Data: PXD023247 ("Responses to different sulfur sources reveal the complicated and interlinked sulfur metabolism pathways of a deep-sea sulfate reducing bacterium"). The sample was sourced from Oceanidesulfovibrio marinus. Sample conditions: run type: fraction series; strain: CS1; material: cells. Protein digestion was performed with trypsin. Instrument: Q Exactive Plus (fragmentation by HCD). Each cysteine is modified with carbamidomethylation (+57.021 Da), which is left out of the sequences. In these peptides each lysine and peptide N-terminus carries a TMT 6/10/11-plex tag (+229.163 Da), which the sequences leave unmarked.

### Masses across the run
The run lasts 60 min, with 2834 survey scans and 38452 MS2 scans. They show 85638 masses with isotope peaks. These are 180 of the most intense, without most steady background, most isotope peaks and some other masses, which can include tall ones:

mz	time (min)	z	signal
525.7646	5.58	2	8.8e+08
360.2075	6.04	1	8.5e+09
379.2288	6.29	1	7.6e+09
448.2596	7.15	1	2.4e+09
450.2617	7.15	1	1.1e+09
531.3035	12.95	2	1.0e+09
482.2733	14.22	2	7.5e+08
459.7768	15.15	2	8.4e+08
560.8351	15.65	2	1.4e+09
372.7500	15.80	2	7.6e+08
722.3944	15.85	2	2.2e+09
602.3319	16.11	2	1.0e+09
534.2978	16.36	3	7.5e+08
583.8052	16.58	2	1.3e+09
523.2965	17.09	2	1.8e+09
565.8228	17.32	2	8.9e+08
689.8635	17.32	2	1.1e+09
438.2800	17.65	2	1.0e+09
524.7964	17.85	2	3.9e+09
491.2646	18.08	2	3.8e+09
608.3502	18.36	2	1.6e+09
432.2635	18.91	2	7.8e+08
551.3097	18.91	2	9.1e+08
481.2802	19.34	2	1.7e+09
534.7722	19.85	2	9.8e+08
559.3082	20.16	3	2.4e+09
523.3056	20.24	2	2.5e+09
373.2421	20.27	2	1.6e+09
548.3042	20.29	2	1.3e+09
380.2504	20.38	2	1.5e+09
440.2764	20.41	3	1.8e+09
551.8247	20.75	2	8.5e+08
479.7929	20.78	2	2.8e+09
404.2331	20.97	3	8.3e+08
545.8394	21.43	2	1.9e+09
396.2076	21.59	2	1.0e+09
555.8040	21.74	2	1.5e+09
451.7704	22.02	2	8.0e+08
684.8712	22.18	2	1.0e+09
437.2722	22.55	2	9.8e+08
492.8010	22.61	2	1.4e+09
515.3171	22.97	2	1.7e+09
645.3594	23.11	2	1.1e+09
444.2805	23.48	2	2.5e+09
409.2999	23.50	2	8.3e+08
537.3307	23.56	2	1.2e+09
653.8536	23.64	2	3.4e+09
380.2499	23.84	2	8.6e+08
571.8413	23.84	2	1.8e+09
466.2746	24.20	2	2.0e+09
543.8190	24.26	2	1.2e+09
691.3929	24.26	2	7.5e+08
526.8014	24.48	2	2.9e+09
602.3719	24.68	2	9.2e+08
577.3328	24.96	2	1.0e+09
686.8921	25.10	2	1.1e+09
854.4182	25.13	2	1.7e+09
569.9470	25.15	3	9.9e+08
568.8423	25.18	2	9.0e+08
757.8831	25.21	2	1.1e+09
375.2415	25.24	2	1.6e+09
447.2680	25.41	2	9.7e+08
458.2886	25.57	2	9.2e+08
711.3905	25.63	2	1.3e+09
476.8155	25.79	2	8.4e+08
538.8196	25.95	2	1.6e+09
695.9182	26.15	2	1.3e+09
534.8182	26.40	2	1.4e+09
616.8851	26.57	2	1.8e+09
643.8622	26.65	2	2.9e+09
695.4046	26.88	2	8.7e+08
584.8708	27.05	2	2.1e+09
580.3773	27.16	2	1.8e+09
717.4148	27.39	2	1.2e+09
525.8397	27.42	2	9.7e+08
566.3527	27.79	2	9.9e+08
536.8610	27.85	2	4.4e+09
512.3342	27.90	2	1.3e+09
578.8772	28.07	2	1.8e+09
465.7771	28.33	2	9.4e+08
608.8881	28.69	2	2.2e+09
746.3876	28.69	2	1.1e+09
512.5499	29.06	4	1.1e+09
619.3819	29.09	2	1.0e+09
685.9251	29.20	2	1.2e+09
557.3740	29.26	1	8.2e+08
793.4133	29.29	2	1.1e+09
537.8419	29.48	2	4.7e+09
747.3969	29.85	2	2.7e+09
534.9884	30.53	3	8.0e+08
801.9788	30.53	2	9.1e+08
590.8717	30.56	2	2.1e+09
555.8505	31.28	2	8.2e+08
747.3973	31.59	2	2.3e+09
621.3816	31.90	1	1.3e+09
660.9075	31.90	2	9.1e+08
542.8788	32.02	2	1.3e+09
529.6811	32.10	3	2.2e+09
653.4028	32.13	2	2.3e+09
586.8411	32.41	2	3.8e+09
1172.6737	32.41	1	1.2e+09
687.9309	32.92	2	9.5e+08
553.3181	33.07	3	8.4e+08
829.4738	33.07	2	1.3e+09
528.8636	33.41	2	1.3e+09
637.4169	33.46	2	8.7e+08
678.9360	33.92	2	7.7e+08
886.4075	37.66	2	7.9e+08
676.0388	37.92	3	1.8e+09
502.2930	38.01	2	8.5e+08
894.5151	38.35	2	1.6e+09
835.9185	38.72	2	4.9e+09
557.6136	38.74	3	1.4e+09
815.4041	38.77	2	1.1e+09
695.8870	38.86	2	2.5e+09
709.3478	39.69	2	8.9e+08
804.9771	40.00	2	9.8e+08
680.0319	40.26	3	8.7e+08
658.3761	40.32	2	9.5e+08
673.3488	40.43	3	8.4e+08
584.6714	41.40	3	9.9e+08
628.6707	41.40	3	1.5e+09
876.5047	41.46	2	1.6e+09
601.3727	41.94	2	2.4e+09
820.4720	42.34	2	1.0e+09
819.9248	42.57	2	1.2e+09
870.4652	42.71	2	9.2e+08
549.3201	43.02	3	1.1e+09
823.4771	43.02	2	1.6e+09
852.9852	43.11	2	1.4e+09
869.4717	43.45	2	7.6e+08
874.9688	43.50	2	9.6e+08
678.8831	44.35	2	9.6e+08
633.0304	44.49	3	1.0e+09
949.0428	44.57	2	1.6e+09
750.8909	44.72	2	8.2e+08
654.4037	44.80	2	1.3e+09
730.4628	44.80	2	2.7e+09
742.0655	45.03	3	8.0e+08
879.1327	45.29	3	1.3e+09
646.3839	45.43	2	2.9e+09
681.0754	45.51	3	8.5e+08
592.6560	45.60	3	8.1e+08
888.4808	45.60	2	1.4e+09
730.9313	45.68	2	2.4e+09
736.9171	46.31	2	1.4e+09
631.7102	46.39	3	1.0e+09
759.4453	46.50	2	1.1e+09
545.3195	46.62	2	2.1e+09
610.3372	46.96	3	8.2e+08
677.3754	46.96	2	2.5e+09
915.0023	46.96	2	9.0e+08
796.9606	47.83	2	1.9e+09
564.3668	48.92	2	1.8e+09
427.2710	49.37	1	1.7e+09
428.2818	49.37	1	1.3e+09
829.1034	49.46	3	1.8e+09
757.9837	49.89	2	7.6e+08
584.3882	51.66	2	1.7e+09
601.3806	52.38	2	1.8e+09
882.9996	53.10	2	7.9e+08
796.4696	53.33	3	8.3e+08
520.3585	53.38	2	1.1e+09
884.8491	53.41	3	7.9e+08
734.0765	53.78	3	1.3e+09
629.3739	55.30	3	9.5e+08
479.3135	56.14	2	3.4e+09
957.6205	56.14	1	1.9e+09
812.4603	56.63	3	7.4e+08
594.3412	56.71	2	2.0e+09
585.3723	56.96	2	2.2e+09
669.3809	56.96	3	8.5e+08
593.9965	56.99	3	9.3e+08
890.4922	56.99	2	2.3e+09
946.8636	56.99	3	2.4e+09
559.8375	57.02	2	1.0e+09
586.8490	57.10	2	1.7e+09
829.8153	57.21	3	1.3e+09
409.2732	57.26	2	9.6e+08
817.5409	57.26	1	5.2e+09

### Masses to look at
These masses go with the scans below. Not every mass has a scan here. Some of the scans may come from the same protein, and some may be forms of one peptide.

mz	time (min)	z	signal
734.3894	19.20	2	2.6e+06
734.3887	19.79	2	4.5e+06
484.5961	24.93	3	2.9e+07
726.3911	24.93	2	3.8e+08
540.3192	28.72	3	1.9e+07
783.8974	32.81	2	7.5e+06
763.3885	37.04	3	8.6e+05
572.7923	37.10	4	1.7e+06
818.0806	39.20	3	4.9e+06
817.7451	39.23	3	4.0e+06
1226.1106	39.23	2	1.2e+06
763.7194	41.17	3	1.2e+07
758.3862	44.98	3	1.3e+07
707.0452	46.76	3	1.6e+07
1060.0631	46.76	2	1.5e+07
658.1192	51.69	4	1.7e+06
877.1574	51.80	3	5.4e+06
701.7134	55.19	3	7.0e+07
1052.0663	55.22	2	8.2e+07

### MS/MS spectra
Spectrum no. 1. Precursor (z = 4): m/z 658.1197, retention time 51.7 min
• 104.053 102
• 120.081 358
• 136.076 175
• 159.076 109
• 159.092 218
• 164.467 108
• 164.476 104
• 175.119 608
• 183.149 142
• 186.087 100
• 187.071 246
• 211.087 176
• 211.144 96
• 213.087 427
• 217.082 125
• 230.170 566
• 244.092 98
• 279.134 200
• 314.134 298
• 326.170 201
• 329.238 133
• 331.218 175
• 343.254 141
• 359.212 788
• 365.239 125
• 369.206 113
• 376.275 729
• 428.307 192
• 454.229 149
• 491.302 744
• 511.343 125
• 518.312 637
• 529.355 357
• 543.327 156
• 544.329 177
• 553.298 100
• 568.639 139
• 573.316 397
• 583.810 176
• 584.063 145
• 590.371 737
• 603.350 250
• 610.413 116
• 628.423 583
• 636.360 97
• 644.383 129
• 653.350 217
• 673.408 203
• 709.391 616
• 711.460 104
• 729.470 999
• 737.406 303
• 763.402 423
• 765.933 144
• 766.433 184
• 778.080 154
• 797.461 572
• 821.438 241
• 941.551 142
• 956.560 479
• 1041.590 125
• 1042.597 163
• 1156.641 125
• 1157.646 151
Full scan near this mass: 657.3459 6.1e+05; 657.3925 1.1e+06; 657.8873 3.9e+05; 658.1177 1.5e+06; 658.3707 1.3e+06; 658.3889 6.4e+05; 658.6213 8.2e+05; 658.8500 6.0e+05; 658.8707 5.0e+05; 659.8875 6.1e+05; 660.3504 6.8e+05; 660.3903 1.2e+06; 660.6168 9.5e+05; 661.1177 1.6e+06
Possible identities: {"VVTVTPDTPLDQVANLM(ox)VDK": "99%"}
From: CBS domain-containing protein (DQK91_06750, A0A6P1ZIB9)
Peak annotations:
104.053	imm. M
230.170	tag ion
314.134	int(TPD)
326.170	int(PLD)
329.238	b1
369.206	y4++
376.275	y1
428.307	b2
454.229	int(PLDQ)
491.302	y2
511.343	b3-H2O
529.355	b3
553.298	int(PLDQV)
590.371	y3
610.413	b4-H2O
628.423	b4
673.408	y4-CH4SO
711.460	b5-H2O
729.470	b5
737.406	y4
941.551	b7
1042.597	b8
Likely co-fragmented peptide: EPIIDMLVR, 2+, precursor 657.89. Ions: y1 175.119, y4 518.312, b5 797.461, y8 956.560, b7 1041.590

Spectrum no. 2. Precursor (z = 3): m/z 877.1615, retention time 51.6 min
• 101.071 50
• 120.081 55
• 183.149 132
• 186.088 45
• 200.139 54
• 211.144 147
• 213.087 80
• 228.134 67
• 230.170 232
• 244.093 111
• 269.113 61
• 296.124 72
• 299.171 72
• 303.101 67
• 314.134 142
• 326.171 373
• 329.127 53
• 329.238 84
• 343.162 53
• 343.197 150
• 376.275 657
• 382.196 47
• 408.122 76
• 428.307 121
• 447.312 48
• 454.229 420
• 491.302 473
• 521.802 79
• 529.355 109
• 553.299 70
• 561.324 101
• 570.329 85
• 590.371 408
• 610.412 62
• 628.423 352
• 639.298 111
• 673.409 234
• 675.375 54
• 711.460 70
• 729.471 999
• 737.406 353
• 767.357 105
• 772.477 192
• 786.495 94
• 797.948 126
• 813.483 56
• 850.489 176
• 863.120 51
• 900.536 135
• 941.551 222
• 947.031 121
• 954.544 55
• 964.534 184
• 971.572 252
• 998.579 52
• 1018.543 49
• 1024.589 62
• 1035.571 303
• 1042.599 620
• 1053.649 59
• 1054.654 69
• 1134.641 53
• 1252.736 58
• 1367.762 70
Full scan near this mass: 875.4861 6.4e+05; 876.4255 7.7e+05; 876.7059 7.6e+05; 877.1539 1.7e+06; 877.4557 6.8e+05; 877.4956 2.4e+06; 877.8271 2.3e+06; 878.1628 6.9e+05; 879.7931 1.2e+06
Same neutral mass as scan 1, at another charge and at about the same time. The peaks in common include scan 1's b4, b5, b7, b8, y1, y2, y3 and y4.
Possible identities: {"VVTVTPDTPLDQVANLM(ox)VDK": "90%"}
From: CBS domain-containing protein (DQK91_06750, A0A6P1ZIB9)
Peak annotations:
101.071	imm. Q
183.149	int(PL-CO)
186.088	int(AN)
200.139	int(QV-CO)
211.144	int(PL)
213.087	int(PD)
228.134	int(QV)
230.170	tag ion
244.093	int(DQ)
296.124	int(TPD-H2O)
299.171	int(QVA)
314.134	int(TPD)
326.171	int(PLD)
329.238	b1
343.162	int(DQV)
376.275	y1
428.307	b2
454.229	int(PLDQ)
491.302	y2
529.355	b3
553.299	int(PLDQV)
590.371	y3
610.412	b4-H2O
628.423	b4
639.298	int(PDTPLD)
673.409	y4-CH4SO
711.460	b5-H2O
729.471	b5
737.406	y4
786.495	y5-CH4SO
850.489	y5
900.536	y6-CH4SO
941.551	b7
964.534	y6
971.572	y7-CH4SO
1018.543	y7-NH3
1024.589	b8-H2O
1035.571	y7
1042.599	b8
1134.641	y8
1252.736	b10
1367.762	b11

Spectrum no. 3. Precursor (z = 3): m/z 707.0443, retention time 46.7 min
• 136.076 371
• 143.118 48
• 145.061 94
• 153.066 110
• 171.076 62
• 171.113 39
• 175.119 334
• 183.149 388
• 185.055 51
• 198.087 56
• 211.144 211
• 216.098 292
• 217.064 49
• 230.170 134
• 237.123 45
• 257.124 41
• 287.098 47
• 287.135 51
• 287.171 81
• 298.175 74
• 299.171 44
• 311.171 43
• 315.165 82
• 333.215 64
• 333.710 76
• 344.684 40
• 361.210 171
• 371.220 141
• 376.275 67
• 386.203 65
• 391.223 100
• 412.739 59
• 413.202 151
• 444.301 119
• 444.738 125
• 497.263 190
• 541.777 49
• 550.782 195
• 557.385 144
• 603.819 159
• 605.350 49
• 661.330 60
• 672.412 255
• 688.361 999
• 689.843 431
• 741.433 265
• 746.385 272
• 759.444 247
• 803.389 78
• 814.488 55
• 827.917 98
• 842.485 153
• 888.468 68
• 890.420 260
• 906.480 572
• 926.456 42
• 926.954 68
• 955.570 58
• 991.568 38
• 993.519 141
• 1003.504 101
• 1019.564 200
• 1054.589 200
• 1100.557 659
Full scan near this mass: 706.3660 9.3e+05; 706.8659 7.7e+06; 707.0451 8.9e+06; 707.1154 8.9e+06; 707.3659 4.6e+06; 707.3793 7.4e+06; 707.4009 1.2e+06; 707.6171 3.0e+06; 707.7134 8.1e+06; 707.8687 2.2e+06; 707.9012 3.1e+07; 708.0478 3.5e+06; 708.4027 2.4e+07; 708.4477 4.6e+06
Possible identities: {"TILDSM(ox)IPLSDPSSLER": "99%"}
From: CBS domain-containing protein (DQK91_06750, A0A6P1ZIB9)
Peak annotations:
175.119	y1
183.149	int(IP-CO)
211.144	int(IP)
230.170	tag ion
287.135	y2-NH3
298.175	int(PLS)
344.684	y6++
413.202	int(PLSD)
444.301	b2
541.777	y10-H2O++
550.782	y10++
557.385	b3
672.412	b4
688.361	y6
741.433	b5-H2O
759.444	b5
803.389	y7
842.485	b6-CH4SO
888.468	b6-H2O
890.420	y8
906.480	b6
955.570	b7-CH4SO
991.568	a7
1003.504	y9
1019.564	b7
1100.557	y10

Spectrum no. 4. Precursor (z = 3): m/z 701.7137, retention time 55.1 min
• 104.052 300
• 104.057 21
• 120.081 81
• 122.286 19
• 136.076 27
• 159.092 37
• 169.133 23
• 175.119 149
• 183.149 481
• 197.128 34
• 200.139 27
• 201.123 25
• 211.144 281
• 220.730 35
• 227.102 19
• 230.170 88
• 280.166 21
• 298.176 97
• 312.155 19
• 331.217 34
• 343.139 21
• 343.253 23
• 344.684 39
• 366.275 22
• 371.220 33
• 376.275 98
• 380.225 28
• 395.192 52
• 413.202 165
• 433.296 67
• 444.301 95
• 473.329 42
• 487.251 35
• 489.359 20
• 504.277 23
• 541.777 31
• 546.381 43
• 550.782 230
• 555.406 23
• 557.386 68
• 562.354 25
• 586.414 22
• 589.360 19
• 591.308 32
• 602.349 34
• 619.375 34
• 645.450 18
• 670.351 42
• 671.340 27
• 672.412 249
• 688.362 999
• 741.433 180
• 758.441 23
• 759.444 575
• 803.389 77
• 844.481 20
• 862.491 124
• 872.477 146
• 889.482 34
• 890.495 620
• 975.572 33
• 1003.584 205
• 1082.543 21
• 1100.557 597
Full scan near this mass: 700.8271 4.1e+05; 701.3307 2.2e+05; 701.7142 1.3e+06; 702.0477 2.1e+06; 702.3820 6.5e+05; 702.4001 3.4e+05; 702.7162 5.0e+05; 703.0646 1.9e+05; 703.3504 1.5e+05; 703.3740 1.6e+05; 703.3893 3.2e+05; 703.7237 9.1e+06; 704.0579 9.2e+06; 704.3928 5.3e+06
Relative to scan 3, the neutral mass is about 15.99 Da lighter. Shared peaks include that scan's b4, b5, y1, y6, y6++, y7, y10 and y10++.
Possible identities: {"TILDSMIPLSDPSSLER": "99%"}
From: CBS domain-containing protein (DQK91_06750, A0A6P1ZIB9)
Peak annotations:
104.052	imm. M
175.119	y1
183.149	int(IP-CO)
201.123	int(LS)
211.144	int(IP)
230.170	tag ion
280.166	int(PLS-H2O)
298.176	int(PLS)
331.217	b1
344.684	y6++
413.202	int(PLSD)
444.301	b2
487.251	y4-NH3
504.277	y4
541.777	y10-H2O++
550.782	y10++
557.386	b3
591.308	y5
670.351	y6-H2O
671.340	y6-NH3
672.412	b4
688.362	y6
741.433	b5-H2O
759.444	b5
803.389	y7
872.477	b6-H2O
1082.543	y10-H2O
1100.557	y10

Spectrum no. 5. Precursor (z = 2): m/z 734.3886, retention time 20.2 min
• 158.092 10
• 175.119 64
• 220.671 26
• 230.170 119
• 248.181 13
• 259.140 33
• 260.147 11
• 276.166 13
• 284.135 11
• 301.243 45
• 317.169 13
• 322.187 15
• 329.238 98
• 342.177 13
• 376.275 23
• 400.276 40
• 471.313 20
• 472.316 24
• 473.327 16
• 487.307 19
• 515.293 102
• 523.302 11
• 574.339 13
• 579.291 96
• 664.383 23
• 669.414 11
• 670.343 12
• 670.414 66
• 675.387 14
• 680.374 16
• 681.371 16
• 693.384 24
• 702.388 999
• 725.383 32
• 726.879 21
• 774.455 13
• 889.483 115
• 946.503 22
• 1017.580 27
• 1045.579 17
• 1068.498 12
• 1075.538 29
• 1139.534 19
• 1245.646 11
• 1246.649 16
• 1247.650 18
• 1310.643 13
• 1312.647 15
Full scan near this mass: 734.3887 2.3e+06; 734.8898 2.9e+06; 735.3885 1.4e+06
Possible identities: {"VASSTVDGVM(ox)TR": "99%"}
From: CBS domain-containing protein (DQK91_06750, A0A6P1ZIB9)
Peak annotations:
158.092	y1-NH3
175.119	y1
230.170	tag ion
259.140	y2-NH3
276.166	y2
301.243	a1
329.238	b1
400.276	b2
487.307	b3
515.293	y5-CH4SO
574.339	b4
579.291	y5
675.387	b5
702.388	precursor-CH4SO++
725.383	precursor-H2O++
774.455	b6
889.483	b7
946.503	b8
1017.580	a9
1045.579	b9
1068.498	y10
1075.538	y11-CH4SO
1139.534	y11

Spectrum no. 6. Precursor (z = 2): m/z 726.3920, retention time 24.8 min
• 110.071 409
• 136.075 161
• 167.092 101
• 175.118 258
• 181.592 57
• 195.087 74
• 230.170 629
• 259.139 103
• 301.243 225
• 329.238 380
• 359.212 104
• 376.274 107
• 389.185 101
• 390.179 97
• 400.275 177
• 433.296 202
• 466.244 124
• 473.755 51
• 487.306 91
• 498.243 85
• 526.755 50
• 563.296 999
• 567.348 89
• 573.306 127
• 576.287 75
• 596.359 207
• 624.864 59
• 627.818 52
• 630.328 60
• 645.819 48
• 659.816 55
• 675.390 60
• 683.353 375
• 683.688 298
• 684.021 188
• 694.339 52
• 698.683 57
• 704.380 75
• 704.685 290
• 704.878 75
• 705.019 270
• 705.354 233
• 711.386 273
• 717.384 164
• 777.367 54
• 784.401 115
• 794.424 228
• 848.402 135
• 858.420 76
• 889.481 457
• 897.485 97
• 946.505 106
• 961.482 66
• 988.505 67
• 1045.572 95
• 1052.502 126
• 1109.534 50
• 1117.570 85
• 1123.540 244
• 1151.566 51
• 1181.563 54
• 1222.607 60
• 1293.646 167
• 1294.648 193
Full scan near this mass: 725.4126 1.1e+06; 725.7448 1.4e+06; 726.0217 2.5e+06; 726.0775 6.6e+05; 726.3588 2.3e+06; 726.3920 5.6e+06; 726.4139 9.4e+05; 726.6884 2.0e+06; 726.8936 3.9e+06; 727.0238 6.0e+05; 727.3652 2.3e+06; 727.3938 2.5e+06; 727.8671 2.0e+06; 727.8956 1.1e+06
Relative to scan 5, the neutral mass is about 15.99 Da lighter. The peaks in common include that scan's b1, b2, b3, b5, b7, b8, b9 and y1. Moved by the same mass: scan 5's y5 to 563.296, y10 to 1052.502, y11 to 1123.540.
Possible identities: {"VASSTVDGVMTR": "99%"}
From: CBS domain-containing protein (DQK91_06750, A0A6P1ZIB9)
Peak annotations:
175.118	y1
230.170	tag ion
259.139	y2-NH3
301.243	a1
329.238	b1
389.185	int(GVMT)
390.179	y3-NH3
400.275	b2
487.306	b3
526.755	y10++
563.296	y5
675.390	b5
717.384	precursor-H2O++
889.481	b7
946.505	b8
1045.572	b9
1052.502	y10
1123.540	y11
Likely co-fragmented peptide: EVDGM(ox)AIYGHM(ox)DYGK, 3+, precursor 726.02. Ions: y1 376.274, y2 433.296, b3 573.306, y3 596.359, b4 630.328, y4 711.386, b5 777.367, b6 848.402, y5 858.420, b7 961.482, b9 1181.563

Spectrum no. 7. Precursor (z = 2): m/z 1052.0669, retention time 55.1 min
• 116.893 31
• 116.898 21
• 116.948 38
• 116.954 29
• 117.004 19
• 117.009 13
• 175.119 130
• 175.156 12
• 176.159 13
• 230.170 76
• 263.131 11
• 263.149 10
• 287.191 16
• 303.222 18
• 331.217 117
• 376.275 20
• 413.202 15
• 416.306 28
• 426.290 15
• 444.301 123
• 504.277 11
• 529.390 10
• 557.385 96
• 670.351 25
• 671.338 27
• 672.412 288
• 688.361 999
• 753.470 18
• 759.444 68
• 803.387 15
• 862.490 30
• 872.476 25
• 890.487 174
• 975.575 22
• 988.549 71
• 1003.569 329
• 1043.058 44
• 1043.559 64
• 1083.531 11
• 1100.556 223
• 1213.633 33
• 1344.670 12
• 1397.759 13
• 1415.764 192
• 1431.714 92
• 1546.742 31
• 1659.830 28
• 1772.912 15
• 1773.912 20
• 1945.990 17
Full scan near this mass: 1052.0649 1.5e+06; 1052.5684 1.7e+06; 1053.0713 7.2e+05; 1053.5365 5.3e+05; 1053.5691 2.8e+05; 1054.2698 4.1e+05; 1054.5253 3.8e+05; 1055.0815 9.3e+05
Same neutral mass as scan 4, in a different charge state and at about the same time. Shared peaks include that scan's b3, b4, b5, y1, y4, y6, y7 and y10.
Possible identities: {"TILDSMIPLSDPSSLER": "99%"}
From: CBS domain-containing protein (DQK91_06750, A0A6P1ZIB9)
Peak annotations:
175.119	y1
230.170	tag ion
303.222	a1
331.217	b1
413.202	int(PLSD)
416.306	a2
426.290	b2-H2O
444.301	b2
504.277	y4
529.390	a3
557.385	b3
670.351	y6-H2O
671.338	y6-NH3
672.412	b4
688.361	y6
759.444	b5
803.387	y7
862.490	a6
872.476	b6-H2O
890.487	b6
975.575	a7
1003.569	b7
1043.058	precursor-H2O++
1043.559	precursor-H2O++ 13C
1083.531	y10-NH3
1100.556	y10
1213.633	y11
1344.670	y12
1397.759	b11-H2O
1415.764	b11
1431.714	y13
1546.742	y14
1659.830	y15
1772.912	y16
1773.912	y16 13C

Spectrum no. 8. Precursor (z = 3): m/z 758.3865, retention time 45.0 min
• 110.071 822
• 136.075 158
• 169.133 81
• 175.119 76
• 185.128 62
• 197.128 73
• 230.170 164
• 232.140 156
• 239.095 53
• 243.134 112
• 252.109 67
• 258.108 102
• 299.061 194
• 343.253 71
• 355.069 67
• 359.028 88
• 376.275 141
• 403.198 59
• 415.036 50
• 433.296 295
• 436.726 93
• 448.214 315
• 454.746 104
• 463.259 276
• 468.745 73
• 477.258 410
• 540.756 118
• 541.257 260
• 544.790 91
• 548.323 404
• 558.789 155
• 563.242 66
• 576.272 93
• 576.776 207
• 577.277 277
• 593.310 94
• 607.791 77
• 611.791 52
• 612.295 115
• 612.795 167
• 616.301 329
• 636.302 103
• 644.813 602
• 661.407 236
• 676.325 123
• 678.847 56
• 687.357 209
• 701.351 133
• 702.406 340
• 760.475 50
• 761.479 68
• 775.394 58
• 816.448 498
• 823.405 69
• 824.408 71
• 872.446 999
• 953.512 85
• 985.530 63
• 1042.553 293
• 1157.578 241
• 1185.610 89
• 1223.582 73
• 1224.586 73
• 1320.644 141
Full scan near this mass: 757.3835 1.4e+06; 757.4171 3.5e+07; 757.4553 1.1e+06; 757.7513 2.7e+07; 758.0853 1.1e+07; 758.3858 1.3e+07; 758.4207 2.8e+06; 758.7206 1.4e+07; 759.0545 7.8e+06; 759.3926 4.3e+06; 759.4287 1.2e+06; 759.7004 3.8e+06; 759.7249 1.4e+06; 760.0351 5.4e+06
Possible identities: {"LMLDNHYN(deam)GLPVIDSEGR": "99%"}
From: CBS domain-containing protein (DQK91_06750, A0A6P1ZIB9)
Peak annotations:
110.071	imm. H
136.075	imm. Y
169.133	int(PV-CO)
175.119	y1
197.128	int(PV)
230.170	tag ion
232.140	y2
252.109	int(NH)
343.253	b1
436.726	y8++
448.214	y4
468.745	b6-NH3++
477.258	b6++
558.789	b7++
563.242	y5
607.791	b8-NH3++
616.301	b8++
636.302	b9-NH3++
644.813	b9++
676.325	y6
701.351	b10++
702.406	b4
775.394	y7
816.448	b5
872.446	y8
953.512	b6
985.530	y9
1042.553	y10
1157.578	y11
1320.644	y12

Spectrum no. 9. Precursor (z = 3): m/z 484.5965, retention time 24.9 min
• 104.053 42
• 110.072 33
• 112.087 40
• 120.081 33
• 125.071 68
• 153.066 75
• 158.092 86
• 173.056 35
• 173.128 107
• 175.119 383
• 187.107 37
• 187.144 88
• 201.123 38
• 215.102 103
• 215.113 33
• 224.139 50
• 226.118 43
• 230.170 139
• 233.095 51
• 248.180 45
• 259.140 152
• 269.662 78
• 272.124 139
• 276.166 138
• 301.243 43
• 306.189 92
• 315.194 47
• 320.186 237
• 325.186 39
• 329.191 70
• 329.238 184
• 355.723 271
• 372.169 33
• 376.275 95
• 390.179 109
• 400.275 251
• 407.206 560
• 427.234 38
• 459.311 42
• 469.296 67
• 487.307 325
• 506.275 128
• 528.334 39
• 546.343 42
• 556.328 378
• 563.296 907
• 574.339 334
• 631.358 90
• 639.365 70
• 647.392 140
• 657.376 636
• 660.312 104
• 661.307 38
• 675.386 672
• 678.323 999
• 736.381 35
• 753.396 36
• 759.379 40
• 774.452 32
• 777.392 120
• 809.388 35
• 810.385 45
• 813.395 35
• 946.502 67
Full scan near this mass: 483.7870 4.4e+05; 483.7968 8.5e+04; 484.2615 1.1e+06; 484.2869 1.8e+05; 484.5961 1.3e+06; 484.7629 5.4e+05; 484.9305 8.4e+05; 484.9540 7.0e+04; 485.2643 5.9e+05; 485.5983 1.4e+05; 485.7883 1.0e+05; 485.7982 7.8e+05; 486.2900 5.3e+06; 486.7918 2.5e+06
Same neutral mass as scan 6, at another charge and at about the same time. Recurring here: scan 6's b1, b2, b3, b5, b8, y1 and y5.
Possible identities: {"VASSTVDGVMTR": "99%"}
From: CBS domain-containing protein (DQK91_06750, A0A6P1ZIB9)
Peak annotations:
104.053	imm. M
112.087	imm. R-NH3
158.092	y1-NH3
173.056	int(DG)
173.128	int(TV-CO)
175.119	y1
187.107	int(VD-CO)
201.123	int(TV)
215.102	int(VD)
230.170	tag ion
233.095	int(MT)
259.140	y2-NH3
272.124	int(VDG)
276.166	y2
301.243	a1
329.238	b1
390.179	y3-NH3
400.275	b2
407.206	y3
459.311	a3
469.296	b3-H2O
487.307	b3
506.275	y4
546.343	a4
556.328	b4-H2O
563.296	y5
574.339	b4
647.392	a5
657.376	b5-H2O
660.312	y6-H2O
675.386	b5
678.323	y6
759.379	y7-H2O
774.452	b6
777.392	y7
946.502	b8

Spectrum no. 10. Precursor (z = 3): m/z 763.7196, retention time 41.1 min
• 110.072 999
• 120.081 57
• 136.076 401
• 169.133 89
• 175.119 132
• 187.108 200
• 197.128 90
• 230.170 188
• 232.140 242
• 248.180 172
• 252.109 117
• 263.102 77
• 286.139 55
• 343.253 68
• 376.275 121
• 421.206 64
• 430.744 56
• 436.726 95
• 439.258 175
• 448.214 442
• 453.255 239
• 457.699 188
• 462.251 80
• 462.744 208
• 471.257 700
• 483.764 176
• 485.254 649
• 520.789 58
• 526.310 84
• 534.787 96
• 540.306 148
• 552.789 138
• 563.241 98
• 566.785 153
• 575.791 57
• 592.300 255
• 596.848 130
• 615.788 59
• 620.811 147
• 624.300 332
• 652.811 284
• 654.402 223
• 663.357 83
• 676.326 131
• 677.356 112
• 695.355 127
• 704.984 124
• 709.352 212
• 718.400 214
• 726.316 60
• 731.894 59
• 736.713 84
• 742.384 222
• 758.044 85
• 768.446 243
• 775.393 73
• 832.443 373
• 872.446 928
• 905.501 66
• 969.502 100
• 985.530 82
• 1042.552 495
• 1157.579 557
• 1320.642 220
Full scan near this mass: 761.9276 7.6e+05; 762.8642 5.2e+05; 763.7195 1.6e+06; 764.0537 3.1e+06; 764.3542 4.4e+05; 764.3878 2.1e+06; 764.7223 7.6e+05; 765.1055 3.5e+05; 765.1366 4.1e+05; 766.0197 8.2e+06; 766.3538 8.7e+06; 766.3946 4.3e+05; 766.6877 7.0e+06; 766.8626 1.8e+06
Relative to scan 8, the neutral mass is about 16.00 Da heavier. Shared peaks include that scan's y6, y7, y8, y8++, y9, y10, y11 and y12. Shifted by that mass, divided by the ion's charge: that scan's b4 to 718.400, b5 to 832.443, b6 to 969.502, b6++ to 485.254, b7++ to 566.785.
Possible identities: {"LM(ox)LDNHYN(deam)GLPVIDSEGR": "99%"}
From: CBS domain-containing protein (DQK91_06750, A0A6P1ZIB9)
Peak annotations:
110.072	imm. H
136.076	imm. Y
169.133	int(PV-CO)
175.119	y1
197.128	int(PV)
230.170	tag ion
232.140	y2
252.109	int(NH)
286.139	int(N(deam)GL)
343.253	b1
436.726	y8++
448.214	y4
485.254	b6++
563.241	y5
566.785	b7++
615.788	b8-NH3++
624.300	b8++
652.811	b9++
654.402	b4-CH4SO
676.326	y6
709.352	b10++
718.400	b4
742.384	precursor-CH4SO+++
758.044	precursor-NH3+++
768.446	b5-CH4SO
775.393	y7
832.443	b5
872.446	y8
905.501	b6-CH4SO
969.502	b6
985.530	y9
1042.552	y10
1157.579	y11
1320.642	y12

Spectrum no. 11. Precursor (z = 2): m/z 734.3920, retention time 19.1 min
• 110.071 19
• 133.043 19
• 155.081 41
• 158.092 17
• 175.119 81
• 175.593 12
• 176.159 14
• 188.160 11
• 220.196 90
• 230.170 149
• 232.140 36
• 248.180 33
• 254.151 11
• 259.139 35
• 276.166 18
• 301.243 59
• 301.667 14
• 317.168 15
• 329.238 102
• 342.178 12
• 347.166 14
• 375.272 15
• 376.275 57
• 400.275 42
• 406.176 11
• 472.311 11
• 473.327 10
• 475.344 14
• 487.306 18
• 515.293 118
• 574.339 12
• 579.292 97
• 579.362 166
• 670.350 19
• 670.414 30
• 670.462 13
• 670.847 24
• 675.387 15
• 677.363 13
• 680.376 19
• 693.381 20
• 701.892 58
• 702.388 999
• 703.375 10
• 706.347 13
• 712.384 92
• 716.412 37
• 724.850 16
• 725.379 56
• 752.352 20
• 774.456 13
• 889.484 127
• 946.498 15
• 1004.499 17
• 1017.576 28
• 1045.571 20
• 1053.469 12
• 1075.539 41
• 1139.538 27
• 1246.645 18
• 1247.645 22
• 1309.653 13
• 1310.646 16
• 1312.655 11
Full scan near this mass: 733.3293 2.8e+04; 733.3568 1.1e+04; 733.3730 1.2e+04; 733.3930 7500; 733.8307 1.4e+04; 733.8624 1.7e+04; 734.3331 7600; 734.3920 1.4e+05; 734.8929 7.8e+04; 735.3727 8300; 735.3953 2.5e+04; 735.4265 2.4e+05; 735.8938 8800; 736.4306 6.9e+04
The same precursor as scan 5. The peaks in common include that scan's b6, b7, b8, b9, y1, y2, y5 and y11.
Possible identities: {"VASSTVDGVM(ox)TR": "99%"}
From: CBS domain-containing protein (DQK91_06750, A0A6P1ZIB9)
Peak annotations:
158.092	y1-NH3
175.119	y1
230.170	tag ion
259.139	y2-NH3
276.166	y2
301.243	a1
329.238	b1
400.275	b2
406.176	y3-NH3
487.306	b3
515.293	y5-CH4SO
574.339	b4
579.292	y5
675.387	b5
702.388	precursor-CH4SO++
725.379	precursor-H2O++
774.456	b6
889.484	b7
946.498	b8
1004.499	y10-CH4SO
1017.576	a9
1045.571	b9
1075.539	y11-CH4SO
1139.538	y11

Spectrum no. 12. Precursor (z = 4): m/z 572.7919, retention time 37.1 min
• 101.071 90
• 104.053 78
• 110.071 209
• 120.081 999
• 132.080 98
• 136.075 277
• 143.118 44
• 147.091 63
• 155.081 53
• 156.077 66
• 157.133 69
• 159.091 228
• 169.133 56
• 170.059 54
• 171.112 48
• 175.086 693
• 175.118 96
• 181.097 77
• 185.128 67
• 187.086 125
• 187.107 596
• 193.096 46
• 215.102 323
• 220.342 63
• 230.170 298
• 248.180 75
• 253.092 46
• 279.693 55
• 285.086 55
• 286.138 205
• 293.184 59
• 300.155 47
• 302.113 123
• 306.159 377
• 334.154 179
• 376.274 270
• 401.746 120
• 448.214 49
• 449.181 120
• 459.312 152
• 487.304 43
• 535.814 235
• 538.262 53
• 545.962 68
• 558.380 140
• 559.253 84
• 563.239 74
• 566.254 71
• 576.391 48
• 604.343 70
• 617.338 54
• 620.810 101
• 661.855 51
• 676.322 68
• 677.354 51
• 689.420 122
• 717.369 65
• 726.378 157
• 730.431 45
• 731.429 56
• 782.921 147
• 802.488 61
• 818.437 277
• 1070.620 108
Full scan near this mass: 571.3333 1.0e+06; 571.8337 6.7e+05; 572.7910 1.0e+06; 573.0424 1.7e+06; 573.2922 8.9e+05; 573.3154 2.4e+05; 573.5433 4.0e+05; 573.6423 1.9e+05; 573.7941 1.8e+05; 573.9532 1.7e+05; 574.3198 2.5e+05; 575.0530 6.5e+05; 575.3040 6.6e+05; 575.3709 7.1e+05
Against scan 10, the neutral mass is about 1.00 Da lighter. Shared peaks include that scan's y1, y4, y5 and y6.
Possible identities: {"LM(ox)LDNHYNGLPVIDSEGR": "90%"}
From: CBS domain-containing protein (DQK91_06750, A0A6P1ZIB9)
Peak annotations:
104.053	imm. M
110.071	imm. H
136.075	imm. Y
175.118	y1
181.097	y3++
230.170	tag ion
448.214	y4
563.239	y5
676.322	y6

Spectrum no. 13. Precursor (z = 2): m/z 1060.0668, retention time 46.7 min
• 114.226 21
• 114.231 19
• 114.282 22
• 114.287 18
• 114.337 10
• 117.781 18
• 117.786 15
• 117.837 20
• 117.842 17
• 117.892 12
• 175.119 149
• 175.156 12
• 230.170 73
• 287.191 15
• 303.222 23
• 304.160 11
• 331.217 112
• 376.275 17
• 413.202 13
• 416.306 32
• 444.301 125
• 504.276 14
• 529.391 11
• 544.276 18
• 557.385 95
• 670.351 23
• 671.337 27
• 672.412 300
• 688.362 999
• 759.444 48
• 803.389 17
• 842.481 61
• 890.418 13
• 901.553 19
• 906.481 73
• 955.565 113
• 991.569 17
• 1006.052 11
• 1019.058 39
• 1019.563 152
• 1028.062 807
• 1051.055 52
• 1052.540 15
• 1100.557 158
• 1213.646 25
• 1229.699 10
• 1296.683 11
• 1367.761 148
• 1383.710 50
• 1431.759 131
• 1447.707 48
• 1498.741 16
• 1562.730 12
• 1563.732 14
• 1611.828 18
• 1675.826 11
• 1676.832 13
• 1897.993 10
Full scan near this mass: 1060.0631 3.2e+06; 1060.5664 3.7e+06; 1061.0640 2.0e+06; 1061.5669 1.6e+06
The same neutral mass as scan 3, in a different charge state and at about the same time. Shared peaks include that scan's b5, b6, b7, y1, y6, y7, y8 and y10.
Possible identities: {"TILDSM(ox)IPLSDPSSLER": "99%"}
From: CBS domain-containing protein (DQK91_06750, A0A6P1ZIB9)
Peak annotations:
175.119	y1
230.170	tag ion
303.222	a1
304.160	y2
331.217	b1
413.202	int(PLSD)
416.306	a2
444.301	b2
504.276	y4
529.391	a3
557.385	b3
670.351	y6-H2O
671.337	y6-NH3
672.412	b4
688.362	y6
759.444	b5
803.389	y7
842.481	b6-CH4SO
890.418	y8
906.481	b6
955.565	b7-CH4SO
991.569	a7
1019.563	b7
1028.062	precursor-CH4SO++
1051.055	precursor-H2O++
1100.557	y10
1213.646	y11
1229.699	b9
1296.683	y12-CH4SO
1367.761	b11-CH4SO
1383.710	y13-CH4SO
1431.759	b11
1447.707	y13
1498.741	y14-CH4SO
1562.730	y14
1563.732	y14 13C
1611.828	y15-CH4SO
1675.826	y15
1676.832	y15 13C

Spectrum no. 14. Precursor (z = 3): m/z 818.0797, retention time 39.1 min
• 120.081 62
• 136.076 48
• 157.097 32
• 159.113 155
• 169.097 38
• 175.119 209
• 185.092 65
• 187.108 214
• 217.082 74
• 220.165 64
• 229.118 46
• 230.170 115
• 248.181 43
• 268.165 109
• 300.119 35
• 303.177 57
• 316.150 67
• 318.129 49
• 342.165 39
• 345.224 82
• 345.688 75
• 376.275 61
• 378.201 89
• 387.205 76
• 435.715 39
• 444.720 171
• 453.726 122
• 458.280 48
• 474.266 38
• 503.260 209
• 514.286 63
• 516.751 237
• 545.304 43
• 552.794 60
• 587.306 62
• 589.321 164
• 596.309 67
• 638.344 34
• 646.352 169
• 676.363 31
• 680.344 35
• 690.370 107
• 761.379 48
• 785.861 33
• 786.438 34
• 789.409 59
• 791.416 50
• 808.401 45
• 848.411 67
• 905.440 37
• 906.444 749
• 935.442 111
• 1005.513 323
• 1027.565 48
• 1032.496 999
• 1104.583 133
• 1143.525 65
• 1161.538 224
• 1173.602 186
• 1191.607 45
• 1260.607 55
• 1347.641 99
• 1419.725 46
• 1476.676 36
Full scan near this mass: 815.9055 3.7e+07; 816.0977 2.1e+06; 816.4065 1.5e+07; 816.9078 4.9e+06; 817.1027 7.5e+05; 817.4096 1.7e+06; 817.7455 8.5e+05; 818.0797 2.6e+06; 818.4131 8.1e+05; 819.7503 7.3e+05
Possible identities: {"DIMTTDVVSVEPSSDTAEAVR with an M+1 precursor": "99%"}
From: CBS domain-containing protein (DQK91_06750, A0A6P1ZIB9)
Peak annotations:
157.097	int(PS-CO)
159.113	int(VS-CO)
169.097	int(VS-H2O)
175.119	y1
185.092	int(PS)
187.108	int(VS)
217.082	int(TD)
229.118	int(VE)
230.170	tag ion
300.119	int(TTD-H2O)
316.150	int(TDV)
318.129	int(TTD)
345.224	y3
458.280	b2
474.266	y4
516.751	y10++
545.304	y5
589.321	b3
646.352	y6
690.370	b4
761.379	y7
791.416	b5
848.411	y8
906.444	b6
935.442	y9
1005.513	b7
1032.496	y10
1104.583	b8
1143.525	y11-H2O
1161.538	y11
1173.602	b9-H2O
1191.607	b9
1260.607	y12
1347.641	y13
1419.725	b11

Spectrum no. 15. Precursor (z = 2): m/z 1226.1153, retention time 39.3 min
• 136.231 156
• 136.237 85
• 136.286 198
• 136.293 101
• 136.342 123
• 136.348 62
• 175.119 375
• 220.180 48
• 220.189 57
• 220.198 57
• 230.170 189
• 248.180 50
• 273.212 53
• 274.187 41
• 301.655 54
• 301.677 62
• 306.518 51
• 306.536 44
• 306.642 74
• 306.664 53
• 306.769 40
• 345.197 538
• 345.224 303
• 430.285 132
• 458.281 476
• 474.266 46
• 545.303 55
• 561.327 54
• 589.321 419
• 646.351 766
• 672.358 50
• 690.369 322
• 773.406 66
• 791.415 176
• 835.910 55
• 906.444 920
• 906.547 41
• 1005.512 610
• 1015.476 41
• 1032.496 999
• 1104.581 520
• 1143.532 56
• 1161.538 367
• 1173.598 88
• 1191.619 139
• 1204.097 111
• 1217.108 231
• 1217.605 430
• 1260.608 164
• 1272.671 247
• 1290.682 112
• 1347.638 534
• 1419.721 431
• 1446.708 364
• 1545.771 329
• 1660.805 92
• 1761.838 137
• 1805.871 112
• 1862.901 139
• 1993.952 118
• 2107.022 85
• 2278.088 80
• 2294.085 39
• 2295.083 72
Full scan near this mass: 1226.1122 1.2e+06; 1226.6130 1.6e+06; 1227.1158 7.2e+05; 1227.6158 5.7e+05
Possible identities: {"DIMTTDVVSVEPSSDTAEAVR": "99%"}
From: CBS domain-containing protein (DQK91_06750, A0A6P1ZIB9)
Peak annotations:
175.119	y1
230.170	tag ion
274.187	y2
345.197	b1
345.224	y3
430.285	a2
458.281	b2
474.266	y4
545.303	y5
561.327	a3
589.321	b3
646.351	y6
672.358	b4-H2O
690.369	b4
791.415	b5
906.444	b6
1005.512	b7
1015.476	y10-NH3
1032.496	y10
1104.581	b8
1143.532	y11-H2O
1161.538	y11
1173.598	b9-H2O
1191.619	b9
1217.108	precursor-H2O++
1217.605	precursor-NH3++
1260.608	y12
1272.671	b10-H2O
1290.682	b10
1347.638	y13
1419.721	b11
1446.708	y14
1545.771	y15
1660.805	y16
1761.838	y17
1805.871	b15
1862.901	y18
1993.952	y19

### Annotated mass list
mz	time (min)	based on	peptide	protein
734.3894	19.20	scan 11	VASSTVDGVM(ox)TR	CBS domain-containing protein (A0A6P1ZIB9)
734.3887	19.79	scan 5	VASSTVDGVM(ox)TR	CBS domain-containing protein (A0A6P1ZIB9)
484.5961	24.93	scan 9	VASSTVDGVMTR	CBS domain-containing protein (A0A6P1ZIB9)
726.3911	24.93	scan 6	VASSTVDGVMTR	CBS domain-containing protein (A0A6P1ZIB9)
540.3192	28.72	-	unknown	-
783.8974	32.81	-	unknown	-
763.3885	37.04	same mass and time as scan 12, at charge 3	LM(ox)LDNHYNGLPVIDSEGR	CBS domain-containing protein (A0A6P1ZIB9)
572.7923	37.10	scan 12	LM(ox)LDNHYNGLPVIDSEGR	CBS domain-containing protein (A0A6P1ZIB9)
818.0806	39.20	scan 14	DIMTTDVVSVEPSSDTAEAVR with an M+1 precursor	CBS domain-containing protein (A0A6P1ZIB9)
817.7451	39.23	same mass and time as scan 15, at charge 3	DIMTTDVVSVEPSSDTAEAVR	CBS domain-containing protein (A0A6P1ZIB9)
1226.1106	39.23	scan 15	DIMTTDVVSVEPSSDTAEAVR	CBS domain-containing protein (A0A6P1ZIB9)
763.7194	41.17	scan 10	LM(ox)LDNHYN(deam)GLPVIDSEGR	CBS domain-containing protein (A0A6P1ZIB9)
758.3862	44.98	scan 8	LMLDNHYN(deam)GLPVIDSEGR	CBS domain-containing protein (A0A6P1ZIB9)
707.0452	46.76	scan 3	TILDSM(ox)IPLSDPSSLER	CBS domain-containing protein (A0A6P1ZIB9)
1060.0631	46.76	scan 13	TILDSM(ox)IPLSDPSSLER	CBS domain-containing protein (A0A6P1ZIB9)
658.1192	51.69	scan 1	VVTVTPDTPLDQVANLM(ox)VDK	CBS domain-containing protein (A0A6P1ZIB9)
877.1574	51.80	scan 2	VVTVTPDTPLDQVANLM(ox)VDK	CBS domain-containing protein (A0A6P1ZIB9)
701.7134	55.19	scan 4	TILDSMIPLSDPSSLER	CBS domain-containing protein (A0A6P1ZIB9)
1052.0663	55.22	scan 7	TILDSMIPLSDPSSLER	CBS domain-containing protein (A0A6P1ZIB9)

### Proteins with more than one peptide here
- Scans 1, 2, 3, 4, 5, 6, 7, 8, 9, 10, 11, 12, 13, 14 and 15: 5 peptides of CBS domain-containing protein (DQK91_06750, A0A6P1ZIB9). These scans cover residues 6-44, 68-84, 89-100 and 102-121 of its 155 residues.